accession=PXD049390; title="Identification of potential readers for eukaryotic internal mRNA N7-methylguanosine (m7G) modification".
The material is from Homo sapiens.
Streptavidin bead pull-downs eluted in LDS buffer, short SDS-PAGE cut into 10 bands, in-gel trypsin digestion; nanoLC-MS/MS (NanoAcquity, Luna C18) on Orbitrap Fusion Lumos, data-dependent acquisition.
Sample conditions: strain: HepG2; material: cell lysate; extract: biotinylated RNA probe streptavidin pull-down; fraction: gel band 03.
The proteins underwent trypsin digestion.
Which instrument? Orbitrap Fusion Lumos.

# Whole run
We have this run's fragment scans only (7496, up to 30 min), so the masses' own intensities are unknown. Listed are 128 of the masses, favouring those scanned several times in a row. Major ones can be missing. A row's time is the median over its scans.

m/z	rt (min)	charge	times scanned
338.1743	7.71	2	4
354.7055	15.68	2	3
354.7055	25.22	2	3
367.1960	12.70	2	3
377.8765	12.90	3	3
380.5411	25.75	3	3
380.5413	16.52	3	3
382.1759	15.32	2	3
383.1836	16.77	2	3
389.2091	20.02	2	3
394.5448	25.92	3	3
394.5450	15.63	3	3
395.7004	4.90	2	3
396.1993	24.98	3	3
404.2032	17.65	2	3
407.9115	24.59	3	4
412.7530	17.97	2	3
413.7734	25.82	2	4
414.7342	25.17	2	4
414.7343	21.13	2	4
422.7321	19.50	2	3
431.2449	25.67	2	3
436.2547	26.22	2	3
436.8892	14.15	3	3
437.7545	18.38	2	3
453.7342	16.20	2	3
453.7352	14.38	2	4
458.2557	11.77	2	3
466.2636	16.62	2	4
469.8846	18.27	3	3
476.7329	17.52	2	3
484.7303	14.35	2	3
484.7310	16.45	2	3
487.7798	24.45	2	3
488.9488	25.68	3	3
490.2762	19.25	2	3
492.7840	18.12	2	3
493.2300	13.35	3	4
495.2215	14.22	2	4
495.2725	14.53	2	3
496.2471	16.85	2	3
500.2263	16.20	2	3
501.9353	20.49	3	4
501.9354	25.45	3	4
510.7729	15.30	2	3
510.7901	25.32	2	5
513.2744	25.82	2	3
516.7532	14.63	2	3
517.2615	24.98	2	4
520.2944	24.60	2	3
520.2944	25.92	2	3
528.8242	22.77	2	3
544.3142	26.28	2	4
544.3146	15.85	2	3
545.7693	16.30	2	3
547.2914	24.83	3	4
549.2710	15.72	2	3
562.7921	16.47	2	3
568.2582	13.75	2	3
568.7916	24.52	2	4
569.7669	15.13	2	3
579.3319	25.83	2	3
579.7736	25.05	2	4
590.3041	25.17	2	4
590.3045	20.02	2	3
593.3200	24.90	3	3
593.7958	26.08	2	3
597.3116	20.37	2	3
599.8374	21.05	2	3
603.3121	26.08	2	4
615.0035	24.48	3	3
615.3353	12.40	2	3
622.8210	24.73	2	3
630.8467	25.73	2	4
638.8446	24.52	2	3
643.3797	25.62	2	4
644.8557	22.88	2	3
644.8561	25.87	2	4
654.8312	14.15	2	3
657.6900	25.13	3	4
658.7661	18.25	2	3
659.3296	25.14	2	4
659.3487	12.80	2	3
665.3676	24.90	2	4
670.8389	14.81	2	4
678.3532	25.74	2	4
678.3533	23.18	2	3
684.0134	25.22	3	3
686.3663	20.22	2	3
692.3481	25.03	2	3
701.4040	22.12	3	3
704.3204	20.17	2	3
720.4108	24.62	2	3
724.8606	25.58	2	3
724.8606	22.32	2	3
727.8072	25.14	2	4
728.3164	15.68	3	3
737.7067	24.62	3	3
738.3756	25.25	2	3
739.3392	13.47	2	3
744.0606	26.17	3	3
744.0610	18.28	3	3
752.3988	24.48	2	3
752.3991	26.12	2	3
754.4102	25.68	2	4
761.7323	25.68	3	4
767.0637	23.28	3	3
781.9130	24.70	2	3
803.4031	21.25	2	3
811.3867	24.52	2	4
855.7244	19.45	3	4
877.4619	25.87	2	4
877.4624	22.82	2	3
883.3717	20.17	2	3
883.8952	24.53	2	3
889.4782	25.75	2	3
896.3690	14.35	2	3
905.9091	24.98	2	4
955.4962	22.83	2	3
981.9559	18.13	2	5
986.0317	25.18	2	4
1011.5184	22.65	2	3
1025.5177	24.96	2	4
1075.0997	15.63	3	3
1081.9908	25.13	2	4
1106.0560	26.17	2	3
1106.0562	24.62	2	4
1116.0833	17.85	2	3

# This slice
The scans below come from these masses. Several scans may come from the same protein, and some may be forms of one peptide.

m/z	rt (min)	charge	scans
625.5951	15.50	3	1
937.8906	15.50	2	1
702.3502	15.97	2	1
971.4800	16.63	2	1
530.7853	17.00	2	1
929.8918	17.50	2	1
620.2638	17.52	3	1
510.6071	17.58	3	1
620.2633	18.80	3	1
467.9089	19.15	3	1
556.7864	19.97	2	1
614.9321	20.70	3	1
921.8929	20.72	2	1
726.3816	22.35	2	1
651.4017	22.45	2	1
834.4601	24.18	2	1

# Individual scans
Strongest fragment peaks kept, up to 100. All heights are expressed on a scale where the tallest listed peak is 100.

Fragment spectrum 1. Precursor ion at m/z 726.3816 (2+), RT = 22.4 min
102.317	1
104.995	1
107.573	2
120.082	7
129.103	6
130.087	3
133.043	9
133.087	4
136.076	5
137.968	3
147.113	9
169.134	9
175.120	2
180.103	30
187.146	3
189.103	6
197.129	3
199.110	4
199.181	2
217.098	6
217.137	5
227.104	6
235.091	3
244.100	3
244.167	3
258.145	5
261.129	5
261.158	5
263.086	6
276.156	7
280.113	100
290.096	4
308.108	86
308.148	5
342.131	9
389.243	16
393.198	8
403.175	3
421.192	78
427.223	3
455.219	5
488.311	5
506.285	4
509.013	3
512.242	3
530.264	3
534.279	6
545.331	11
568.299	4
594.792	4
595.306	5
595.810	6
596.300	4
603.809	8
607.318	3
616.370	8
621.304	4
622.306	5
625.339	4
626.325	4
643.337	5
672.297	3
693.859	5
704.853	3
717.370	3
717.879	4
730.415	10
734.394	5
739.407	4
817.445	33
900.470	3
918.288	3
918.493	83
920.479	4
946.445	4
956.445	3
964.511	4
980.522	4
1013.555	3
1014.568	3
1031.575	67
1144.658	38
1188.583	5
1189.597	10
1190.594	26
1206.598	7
Peak annotations:
120.082  imm. F
129.103  y_1-H2O+
130.087  y_1-NH3+
133.043  a_1+
147.113  y_1+
258.145  y_2-H2O+
276.156  y_2+
280.113  a_2+
290.096  b_2-H2O+
308.108  b_2+
389.243  y_3+
393.198  a_3+
421.192  b_3+
488.311  y_4+
506.285  a_4+
534.279  b_4+
545.331  y_5+
616.370  y_6+
717.370  parent-H2O++
717.879  parent-NH3++
730.415  y_7+
817.445  y_8+
900.470  y_9-H2O+
918.493  y_9+
946.445  b_9-H2O+
1013.555  y_10-H2O+
1031.575  y_10+
1144.658  y_11+
Candidate: C(cam)FLLTSNAGVIEK - firm
Source protein: Antiviral innate immune response receptor RIG-I (RIGI, O95786)

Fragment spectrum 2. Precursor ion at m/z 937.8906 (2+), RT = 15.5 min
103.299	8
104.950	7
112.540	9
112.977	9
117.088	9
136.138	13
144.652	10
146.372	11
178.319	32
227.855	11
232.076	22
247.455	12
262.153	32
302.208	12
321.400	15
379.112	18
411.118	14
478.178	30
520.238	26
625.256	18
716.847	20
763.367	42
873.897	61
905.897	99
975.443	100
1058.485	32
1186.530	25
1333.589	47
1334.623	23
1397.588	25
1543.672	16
Peak annotations:
232.076  b_2+
262.153  y_2+
379.112  b_3+
478.178  b_4+
520.238  y_4+
625.256  b_5+
763.367  y_6+
905.897  parent-CH4SO++
975.443  y_8+
1058.485  y_9-CH4SO+
Candidate: AC(cam)M(ox)VFQM(ox)PDKDEESR - firm
Source protein: Antiviral innate immune response receptor RIG-I (RIGI, O95786)

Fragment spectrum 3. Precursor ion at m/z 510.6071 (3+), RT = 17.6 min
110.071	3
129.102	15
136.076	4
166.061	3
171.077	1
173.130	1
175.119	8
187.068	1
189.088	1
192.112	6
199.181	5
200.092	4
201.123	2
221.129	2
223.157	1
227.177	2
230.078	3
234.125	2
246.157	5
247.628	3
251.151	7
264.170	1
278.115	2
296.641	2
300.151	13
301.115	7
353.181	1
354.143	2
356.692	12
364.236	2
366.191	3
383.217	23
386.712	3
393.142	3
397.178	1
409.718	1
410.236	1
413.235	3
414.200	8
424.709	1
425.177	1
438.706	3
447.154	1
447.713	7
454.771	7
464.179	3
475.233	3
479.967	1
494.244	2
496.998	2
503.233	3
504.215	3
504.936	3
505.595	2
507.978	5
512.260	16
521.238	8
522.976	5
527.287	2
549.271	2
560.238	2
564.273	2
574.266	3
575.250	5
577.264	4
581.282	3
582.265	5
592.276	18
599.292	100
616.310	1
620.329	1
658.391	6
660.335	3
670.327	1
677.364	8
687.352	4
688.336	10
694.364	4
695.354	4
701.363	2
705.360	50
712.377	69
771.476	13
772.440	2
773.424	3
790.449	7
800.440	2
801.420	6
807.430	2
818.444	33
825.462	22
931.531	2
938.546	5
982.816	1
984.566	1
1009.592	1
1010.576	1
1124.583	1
Peak annotations:
110.071  imm. H
136.076  imm. Y
173.130  internal IS-CO
175.119  y_1+
192.112  y_3++
199.181  internal LI-CO
201.123  internal IS
227.177  internal LI
230.078  internal ND
246.157  y_2+
247.628  y_4-H2O++
264.170  a_2+
278.115  internal YN
296.641  b_5++
300.151  y_5++
301.115  internal NDA
353.181  b_6++
354.143  internal SEH
356.692  y_6++
366.191  y_3-NH3+
383.217  y_3+
393.142  internal YND
413.235  y_7++
414.200  internal NDAL
425.177  internal SEHA
464.179  internal YNDA
494.244  y_4-H2O+
504.215  b_4-NH3+
504.936  parent-NH3+++
512.260  y_4+
521.238  b_4+
574.266  b_5-H2O+
575.250  b_5-NH3+
581.282  y_5-H2O+
582.265  y_5-NH3+
592.276  b_5+
599.292  y_5+
677.364  a_6+
687.352  b_6-H2O+
688.336  b_6-NH3+
694.364  y_6-H2O+
695.354  y_6-NH3+
701.363  y_12++
705.360  b_6+
712.377  y_6+
790.449  a_7+
800.440  b_7-H2O+
801.420  b_7-NH3+
818.444  b_7+
825.462  y_7+
931.531  b_8+
938.546  y_8+
1009.592  y_9+
Candidate: KYNDALIISEHAR - firm
Source protein: Antiviral innate immune response receptor RIG-I (RIGI, O95786)

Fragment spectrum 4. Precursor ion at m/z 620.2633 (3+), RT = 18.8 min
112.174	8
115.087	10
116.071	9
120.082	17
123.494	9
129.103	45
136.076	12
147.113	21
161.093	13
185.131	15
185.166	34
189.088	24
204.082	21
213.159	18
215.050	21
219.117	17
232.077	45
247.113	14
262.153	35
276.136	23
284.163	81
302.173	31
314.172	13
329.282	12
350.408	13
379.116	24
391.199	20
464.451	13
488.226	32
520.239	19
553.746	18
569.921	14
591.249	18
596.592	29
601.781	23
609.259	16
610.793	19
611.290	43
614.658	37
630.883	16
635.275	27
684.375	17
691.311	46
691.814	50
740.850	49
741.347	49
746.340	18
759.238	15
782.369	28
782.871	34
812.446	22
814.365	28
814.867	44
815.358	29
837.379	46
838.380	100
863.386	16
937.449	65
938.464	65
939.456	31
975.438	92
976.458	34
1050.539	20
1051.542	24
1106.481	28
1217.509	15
Against scan 2, the neutral mass is about 16.00 Da lighter. Shared peaks include scan 2's b_2+, b_3+, y_2+, y_4+ and y_8+.
Peak annotations:
120.082  imm. F
204.082  a_2+
232.077  b_2+
262.153  y_2+
379.116  b_3+
391.199  y_3+
488.226  y_8++
520.239  y_4+
553.746  y_9++
596.592  y_14+++
609.259  y_10-NH3++
635.275  y_5+
691.311  y_11++
691.814  y_11++ isotope
740.850  y_12++
741.347  y_12++ isotope
746.340  y_6-NH3+
782.369  y_13-CH4SO++
782.871  y_13-CH4SO++ isotope
814.365  y_13++
814.867  y_13++ isotope
975.438  y_8+
1106.481  y_9+
1217.509  y_10-NH3+
Candidate: AC(cam)M(ox)VFQMPDKDEESR - firm
Source protein: Antiviral innate immune response receptor RIG-I (RIGI, O95786)

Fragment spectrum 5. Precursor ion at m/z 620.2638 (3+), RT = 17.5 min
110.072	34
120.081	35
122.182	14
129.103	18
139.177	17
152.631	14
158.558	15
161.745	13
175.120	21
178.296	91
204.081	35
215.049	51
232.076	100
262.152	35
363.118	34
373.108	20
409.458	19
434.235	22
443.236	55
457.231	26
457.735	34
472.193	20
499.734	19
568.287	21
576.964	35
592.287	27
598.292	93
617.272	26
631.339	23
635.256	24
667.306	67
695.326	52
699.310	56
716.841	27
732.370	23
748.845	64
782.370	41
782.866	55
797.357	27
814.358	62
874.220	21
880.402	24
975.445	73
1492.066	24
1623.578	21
The same precursor as scan 4. A modification may sit on another residue here, which would move the fragments between the two sites. The peaks in common include that scan's b_2+, y_2+, y_8+ and y_13++.
Peak annotations:
120.081  imm. F
175.120  y_1+
204.081  a_2+
232.076  b_2+
262.152  y_2+
363.118  b_3+
635.256  y_5+
667.306  y_11-CH4SO++
699.310  y_11++
716.841  y_12-CH4SO++
748.845  y_12++
814.358  y_13++
975.445  y_8+
Candidate: AC(cam)MVFQM(ox)PDKDEESR - firm
Source protein: Antiviral innate immune response receptor RIG-I (RIGI, O95786)

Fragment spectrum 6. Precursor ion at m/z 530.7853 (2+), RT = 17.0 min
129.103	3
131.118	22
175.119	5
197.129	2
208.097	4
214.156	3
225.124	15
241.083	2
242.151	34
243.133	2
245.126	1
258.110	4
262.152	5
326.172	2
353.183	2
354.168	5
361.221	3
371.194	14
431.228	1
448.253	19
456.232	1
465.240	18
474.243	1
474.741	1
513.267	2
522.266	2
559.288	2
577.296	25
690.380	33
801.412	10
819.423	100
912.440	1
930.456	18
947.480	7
Peak annotations:
175.119  y_1+
214.156  a_2+
225.124  b_2-NH3+
242.151  b_2+
243.133  internal EL
245.126  y_2-NH3+
258.110  internal QE
262.152  y_2+
353.183  b_3-H2O+
354.168  b_3-NH3+
361.221  y_3+
371.194  b_3+
431.228  y_4-NH3+
448.253  y_4+
465.240  y_8-H2O++
474.243  y_8++
474.741  y_8++ isotope
559.288  y_5-H2O+
577.296  y_5+
690.380  y_6+
801.412  y_7-H2O+
819.423  y_7+
930.456  y_8-NH3+
947.480  y_8+
Candidate: LQELESVSR - firm
Source protein: Antiviral innate immune response receptor RIG-I (RIGI, O95786)

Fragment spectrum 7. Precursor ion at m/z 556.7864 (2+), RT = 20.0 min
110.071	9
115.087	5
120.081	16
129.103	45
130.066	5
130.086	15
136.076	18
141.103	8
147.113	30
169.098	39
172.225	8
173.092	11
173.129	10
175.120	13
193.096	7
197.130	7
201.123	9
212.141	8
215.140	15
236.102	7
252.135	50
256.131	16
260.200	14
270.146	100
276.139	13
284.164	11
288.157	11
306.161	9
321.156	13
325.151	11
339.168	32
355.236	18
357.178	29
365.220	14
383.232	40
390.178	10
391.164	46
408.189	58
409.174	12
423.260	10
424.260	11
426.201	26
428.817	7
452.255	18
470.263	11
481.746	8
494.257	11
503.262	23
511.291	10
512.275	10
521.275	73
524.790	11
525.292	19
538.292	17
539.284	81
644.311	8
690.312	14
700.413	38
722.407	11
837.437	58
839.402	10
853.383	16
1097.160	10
Peak annotations:
129.103  y_1-H2O+
130.086  y_1-NH3+
136.076  imm. Y
147.113  y_1+
212.141  b_2-CH4SO+
260.200  y_2+
276.139  b_2+
391.164  b_3+
423.260  y_3+
511.291  b_5-CH4SO+
524.790  parent-CH4SO++
538.292  y_4+
690.312  b_6+
722.407  y_6+
837.437  y_7+
853.383  b_7+
Candidate: M(ox)KDALDYLK - firm
Source protein: Antiviral innate immune response receptor RIG-I (RIGI, O95786)

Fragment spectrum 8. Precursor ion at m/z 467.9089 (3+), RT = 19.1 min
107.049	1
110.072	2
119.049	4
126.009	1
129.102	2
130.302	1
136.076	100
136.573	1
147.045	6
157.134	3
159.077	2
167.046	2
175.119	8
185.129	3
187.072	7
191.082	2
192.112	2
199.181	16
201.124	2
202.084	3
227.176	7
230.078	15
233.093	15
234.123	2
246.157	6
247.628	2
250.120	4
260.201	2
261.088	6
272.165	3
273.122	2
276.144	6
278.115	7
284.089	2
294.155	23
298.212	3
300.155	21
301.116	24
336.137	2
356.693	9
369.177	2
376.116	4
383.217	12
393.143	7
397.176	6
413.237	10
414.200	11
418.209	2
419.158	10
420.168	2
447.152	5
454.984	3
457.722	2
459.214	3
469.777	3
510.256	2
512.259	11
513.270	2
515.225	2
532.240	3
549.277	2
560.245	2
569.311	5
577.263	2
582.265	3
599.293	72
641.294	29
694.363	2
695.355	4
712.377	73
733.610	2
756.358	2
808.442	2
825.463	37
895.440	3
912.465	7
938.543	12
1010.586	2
Relative to scan 3, this peptide measures about 128.09 Da lighter. Recurring here: scan 3's y_3++, y_4+, y_5+, y_6+, y_6++, y_7+, y_7++ and y_8+. Shifted by that mass: that scan's b_4+ to 393.143 (b_3+ here), b_6+ to 577.263 (b_5+ here).
Peak annotations:
110.072  imm. H
136.076  imm. Y
157.134  internal AL-CO
159.077  internal DA-CO
175.119  y_1+
185.129  internal AL
187.072  internal DA
192.112  y_3++
199.181  internal LI-CO
201.124  internal IS
202.084  internal ND-CO
227.176  internal LI
230.078  internal ND
246.157  y_2+
247.628  y_4-H2O++
250.120  a_2+
261.088  b_2-NH3+
278.115  b_2+
298.212  internal ALI
300.155  internal DAL
301.116  internal NDA
356.693  y_6++
376.116  b_3-NH3+
383.217  y_3+
393.143  b_3+
413.237  y_7++
414.200  internal NDAL
447.152  b_4-NH3+
469.777  y_8++
512.259  y_4+
577.263  b_5+
582.265  y_5-NH3+
599.293  y_5+
694.363  y_6-H2O+
695.355  y_6-NH3+
712.377  y_6+
808.442  y_7-NH3+
825.463  y_7+
938.543  y_8+
Candidate: YNDALIISEHAR - firm
Source protein: Antiviral innate immune response receptor RIG-I (RIGI, O95786)

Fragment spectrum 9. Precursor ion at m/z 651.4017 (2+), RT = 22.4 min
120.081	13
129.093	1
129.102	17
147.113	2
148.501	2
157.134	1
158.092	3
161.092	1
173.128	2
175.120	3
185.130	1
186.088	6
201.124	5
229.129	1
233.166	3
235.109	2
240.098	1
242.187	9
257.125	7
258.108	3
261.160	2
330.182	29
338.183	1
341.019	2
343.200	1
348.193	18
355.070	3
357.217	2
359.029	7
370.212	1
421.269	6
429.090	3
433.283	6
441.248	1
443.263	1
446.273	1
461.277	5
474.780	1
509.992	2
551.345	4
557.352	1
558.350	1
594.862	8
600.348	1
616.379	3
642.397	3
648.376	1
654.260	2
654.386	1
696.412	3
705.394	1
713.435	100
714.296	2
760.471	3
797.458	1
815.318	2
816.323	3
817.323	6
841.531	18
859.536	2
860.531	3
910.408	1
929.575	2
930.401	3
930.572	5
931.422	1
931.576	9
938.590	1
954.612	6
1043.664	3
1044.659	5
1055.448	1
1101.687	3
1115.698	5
Peak annotations:
120.081  imm. F
158.092  y_1-NH3+
173.128  a_2+
175.120  y_1+
201.124  b_2+
233.166  internal FL-CO
235.109  internal SF
242.187  internal LK
261.160  internal FL
330.182  b_3-H2O+
348.193  b_3+
357.217  y_7++
421.269  y_8++
433.283  a_4+
443.263  b_4-H2O+
446.273  y_4+
461.277  b_4+
551.345  y_10++
594.862  y_11++
616.379  y_6+
642.397  parent-H2O++
696.412  y_7-NH3+
713.435  y_7+
841.531  y_8+
954.612  y_9+
1101.687  y_10+
Candidate: LSFLKPGILTGR - firm
Source protein: Antiviral innate immune response receptor RIG-I (RIGI, O95786)
Looks chimeric with: NAAIAVLEELKK [z=2] - y_1+ 147.113, b_2+ 186.088, b_3+ 257.125, b_4+ 370.212, b_5+ 441.248, y_8+ 929.575

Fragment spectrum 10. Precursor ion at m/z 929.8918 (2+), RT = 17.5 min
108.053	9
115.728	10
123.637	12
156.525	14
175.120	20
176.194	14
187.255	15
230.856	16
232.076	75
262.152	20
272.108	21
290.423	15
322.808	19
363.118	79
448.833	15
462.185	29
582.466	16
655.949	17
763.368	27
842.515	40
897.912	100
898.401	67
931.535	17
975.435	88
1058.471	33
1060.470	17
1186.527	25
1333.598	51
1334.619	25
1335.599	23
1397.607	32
The same neutral mass as scan 5, in a different charge state and at about the same time. Shared peaks include scan 5's b_2+, b_3+, y_1+, y_2+ and y_8+.
Peak annotations:
175.120  y_1+
232.076  b_2+
262.152  y_2+
363.118  b_3+
462.185  b_4+
763.368  y_6+
975.435  y_8+
1397.607  y_11+
Candidate: AC(cam)MVFQM(ox)PDKDEESR - firm
Source protein: Antiviral innate immune response receptor RIG-I (RIGI, O95786)

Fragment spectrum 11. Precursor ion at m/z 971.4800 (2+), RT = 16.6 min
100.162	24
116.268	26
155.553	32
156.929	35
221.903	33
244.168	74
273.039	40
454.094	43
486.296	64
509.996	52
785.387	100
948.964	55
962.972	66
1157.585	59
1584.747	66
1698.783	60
Peak annotations:
244.168  y_2+
785.387  y_7+
962.972  parent-NH3++
1157.585  b_10+
1584.747  b_14+
1698.783  b_15+
Candidate: LQELESVSRDPSNENPK - tentative
Source protein: Antiviral innate immune response receptor RIG-I (RIGI, O95786), if the peptide is right

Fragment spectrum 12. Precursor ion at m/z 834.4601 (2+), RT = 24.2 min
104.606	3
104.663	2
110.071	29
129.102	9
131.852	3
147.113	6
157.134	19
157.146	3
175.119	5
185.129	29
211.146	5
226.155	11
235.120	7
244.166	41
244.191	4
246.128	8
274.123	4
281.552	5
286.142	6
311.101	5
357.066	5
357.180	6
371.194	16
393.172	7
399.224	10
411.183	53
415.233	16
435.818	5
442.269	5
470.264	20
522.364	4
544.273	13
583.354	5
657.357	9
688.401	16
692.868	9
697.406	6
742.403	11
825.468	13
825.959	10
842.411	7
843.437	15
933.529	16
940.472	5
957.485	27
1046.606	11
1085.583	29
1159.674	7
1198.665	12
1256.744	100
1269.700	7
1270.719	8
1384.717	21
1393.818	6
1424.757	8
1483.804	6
Peak annotations:
129.102  y_1-H2O+
147.113  y_1+
157.134  a_2+
185.129  b_2+
226.155  y_2-H2O+
244.166  y_2+
286.142  internal VDA
399.224  b_4+
415.233  y_4+
442.269  a_5+
470.264  b_5+
544.273  y_5+
583.354  b_6+
657.357  y_6+
692.868  y_12++
742.403  y_13++
825.959  parent-NH3++
843.437  y_7+
957.485  y_8+
1085.583  y_9+
1198.665  y_10+
1269.700  y_11+
1384.717  y_12+
1424.757  b_13+
1483.804  y_13+
Candidate: ALVDALKNWIEGNPK - firm
Source protein: Antiviral innate immune response receptor RIG-I (RIGI, O95786)

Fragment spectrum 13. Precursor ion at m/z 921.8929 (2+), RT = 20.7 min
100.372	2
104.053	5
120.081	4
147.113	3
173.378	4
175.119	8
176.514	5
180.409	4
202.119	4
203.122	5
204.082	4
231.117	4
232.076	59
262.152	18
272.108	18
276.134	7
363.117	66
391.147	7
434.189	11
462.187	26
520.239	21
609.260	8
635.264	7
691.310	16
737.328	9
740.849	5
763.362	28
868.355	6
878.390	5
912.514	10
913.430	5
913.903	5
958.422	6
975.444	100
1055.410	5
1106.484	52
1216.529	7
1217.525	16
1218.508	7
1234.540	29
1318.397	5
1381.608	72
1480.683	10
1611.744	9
Against scan 4, the neutral mass is about 16.00 Da lighter. Recurring here: that scan's b_2+, y_2+, y_4+, y_5+, y_8+, y_9+, y_11++ and y_12++. Moved by the same mass: scan 4's b_3+ to 363.117.
Peak annotations:
104.053  imm. M
120.081  imm. F
175.119  y_1+
203.122  internal MV-CO
204.082  a_2+
231.117  internal MV
232.076  b_2+
262.152  y_2+
276.134  internal FQ
363.117  b_3+
391.147  internal C(cam)MV
434.189  a_4+
462.187  b_4+
520.239  y_4+
609.260  b_5+
635.264  y_5+
691.310  y_11++
740.849  y_12++
763.362  y_6+
868.355  b_7+
878.390  y_7+
958.422  y_8-NH3+
975.444  y_8+
1106.484  y_9+
1216.529  y_10-H2O+
1217.525  y_10-NH3+
1234.540  y_10+
1381.608  y_11+
1480.683  y_12+
Candidate: AC(cam)MVFQMPDKDEESR - firm
Source protein: Antiviral innate immune response receptor RIG-I (RIGI, O95786)

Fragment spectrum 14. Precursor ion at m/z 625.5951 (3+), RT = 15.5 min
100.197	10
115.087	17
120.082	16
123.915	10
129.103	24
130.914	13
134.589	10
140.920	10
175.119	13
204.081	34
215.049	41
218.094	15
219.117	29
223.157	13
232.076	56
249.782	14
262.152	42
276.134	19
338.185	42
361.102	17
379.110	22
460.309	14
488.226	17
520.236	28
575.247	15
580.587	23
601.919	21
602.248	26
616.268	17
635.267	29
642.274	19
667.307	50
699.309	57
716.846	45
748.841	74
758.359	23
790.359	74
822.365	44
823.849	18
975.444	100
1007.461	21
Same neutral mass as scan 2, in a different charge state and at about the same time. Recurring here: that scan's b_2+, b_3+, y_2+, y_4+ and y_8+.
Peak annotations:
120.082  imm. F
175.119  y_1+
204.081  a_2+
232.076  b_2+
262.152  y_2+
276.134  internal FQ
361.102  b_3-H2O+
379.110  b_3+
488.226  y_8++
520.236  y_4+
601.919  y_14+++
602.248  y_14+++ isotope
635.267  y_5+
667.307  y_11-CH4SO++
699.309  y_11++
716.846  y_12-CH4SO++
748.841  y_12++
790.359  y_13-CH4SO++
822.365  y_13++
975.444  y_8+
Candidate: AC(cam)M(ox)VFQM(ox)PDKDEESR - firm
Source protein: Antiviral innate immune response receptor RIG-I (RIGI, O95786)

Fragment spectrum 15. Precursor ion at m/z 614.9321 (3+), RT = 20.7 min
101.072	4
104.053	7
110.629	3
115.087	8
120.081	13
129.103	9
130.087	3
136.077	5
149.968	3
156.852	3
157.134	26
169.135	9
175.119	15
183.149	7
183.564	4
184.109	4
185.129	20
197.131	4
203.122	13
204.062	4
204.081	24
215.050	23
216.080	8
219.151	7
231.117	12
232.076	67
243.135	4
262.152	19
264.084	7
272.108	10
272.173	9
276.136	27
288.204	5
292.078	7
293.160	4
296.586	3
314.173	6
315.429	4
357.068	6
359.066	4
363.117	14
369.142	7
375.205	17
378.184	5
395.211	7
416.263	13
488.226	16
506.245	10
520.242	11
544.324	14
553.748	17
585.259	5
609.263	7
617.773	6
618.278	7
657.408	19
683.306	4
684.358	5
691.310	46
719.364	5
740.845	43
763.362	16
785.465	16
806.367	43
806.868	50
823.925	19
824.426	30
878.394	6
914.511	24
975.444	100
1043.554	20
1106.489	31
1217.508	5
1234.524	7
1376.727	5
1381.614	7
Same neutral mass as scan 13, in a different charge state and at about the same time. Shared peaks include that scan's y_4+, y_6+, y_7+, y_8+, y_9+, y_11+, y_11++ and y_12++.
Peak annotations:
101.072  imm. Q
104.053  imm. M
120.081  imm. F
175.119  y_1+
203.122  internal MV-CO
204.081  a_2+
231.117  internal MV
232.076  b_2+
262.152  y_2+
264.084  internal C(cam)M-CO
276.136  internal FQ
292.078  internal C(cam)M
363.117  b_3+
375.205  internal VFQ
378.184  internal MVF
488.226  y_8++
506.245  internal MVFQ
520.242  y_4+
553.748  y_9++
585.259  internal PDKDE
609.263  b_5+
617.773  y_10++
618.278  y_10++ isotope
691.310  y_11++
740.845  y_12++
763.362  y_6+
806.367  y_13++
806.868  y_13++ isotope
878.394  y_7+
975.444  y_8+
1106.489  y_9+
1217.508  y_10-NH3+
1381.614  y_11+
Candidate: AC(cam)MVFQMPDKDEESR - firm
Source protein: Antiviral innate immune response receptor RIG-I (RIGI, O95786)

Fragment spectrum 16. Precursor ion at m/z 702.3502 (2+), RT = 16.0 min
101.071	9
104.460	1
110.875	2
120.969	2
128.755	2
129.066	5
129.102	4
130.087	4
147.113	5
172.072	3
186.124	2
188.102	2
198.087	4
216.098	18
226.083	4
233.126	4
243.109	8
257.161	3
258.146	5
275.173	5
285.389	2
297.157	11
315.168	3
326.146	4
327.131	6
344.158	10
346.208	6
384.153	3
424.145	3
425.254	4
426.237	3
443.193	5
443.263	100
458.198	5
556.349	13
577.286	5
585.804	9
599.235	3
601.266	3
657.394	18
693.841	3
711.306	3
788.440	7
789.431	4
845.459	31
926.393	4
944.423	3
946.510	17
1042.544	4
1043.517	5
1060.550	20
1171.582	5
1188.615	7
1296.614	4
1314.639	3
Peak annotations:
101.071  imm. Q
129.102  y_1-H2O+
130.087  y_1-NH3+
147.113  y_1+
188.102  a_2+
198.087  b_2-H2O+
216.098  b_2+
243.109  internal NQ
257.161  y_2-H2O+
258.146  y_2-NH3+
275.173  y_2+
297.157  internal PAQ
326.146  b_3-H2O+
327.131  b_3-NH3+
344.158  b_3+
346.208  y_3+
425.254  y_4-H2O+
426.237  y_4-NH3+
443.263  y_4+
458.198  b_4+
556.349  y_5+
585.804  y_11-H2O++
599.235  b_6-NH3+
657.394  y_6+
693.841  parent-NH3++
788.440  y_7+
845.459  y_8+
944.423  b_9-NH3+
946.510  y_9+
1042.544  y_10-H2O+
1043.517  y_10-NH3+
1060.550  y_10+
1171.582  y_11-NH3+
1188.615  y_11+
Candidate: TNQNTGMTLPAQK - firm
Source protein: Antiviral innate immune response receptor RIG-I (RIGI, O95786)

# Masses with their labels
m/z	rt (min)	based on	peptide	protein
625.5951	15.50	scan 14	AC(cam)M(ox)VFQM(ox)PDKDEESR	RIGI
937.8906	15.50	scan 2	AC(cam)M(ox)VFQM(ox)PDKDEESR	RIGI
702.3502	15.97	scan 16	TNQNTGMTLPAQK	RIGI
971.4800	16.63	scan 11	LQELESVSRDPSNENPK (uncertain)	RIGI, if the peptide is right
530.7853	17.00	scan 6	LQELESVSR	RIGI
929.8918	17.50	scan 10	AC(cam)MVFQM(ox)PDKDEESR	RIGI
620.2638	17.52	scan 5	AC(cam)MVFQM(ox)PDKDEESR	RIGI
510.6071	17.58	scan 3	KYNDALIISEHAR	RIGI
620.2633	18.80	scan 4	AC(cam)M(ox)VFQMPDKDEESR	RIGI
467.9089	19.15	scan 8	YNDALIISEHAR	RIGI
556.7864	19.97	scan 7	M(ox)KDALDYLK	RIGI
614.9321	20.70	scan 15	AC(cam)MVFQMPDKDEESR	RIGI
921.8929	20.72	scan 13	AC(cam)MVFQMPDKDEESR	RIGI
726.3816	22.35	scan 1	C(cam)FLLTSNAGVIEK	RIGI
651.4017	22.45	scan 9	LSFLKPGILTGR	RIGI
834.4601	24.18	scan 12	ALVDALKNWIEGNPK	RIGI

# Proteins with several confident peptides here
- Scans 1, 2, 3, 4, 5, 6, 7, 8, 9, 10, 12, 13, 14, 15 and 16: 9 peptides of Antiviral innate immune response receptor RIG-I (RIGI, O95786). These scans cover residues 519-533, 547-568, 594-602, 638-664, 667-679 and 738-750 of its 925 residues. Scan 11 may belong here too.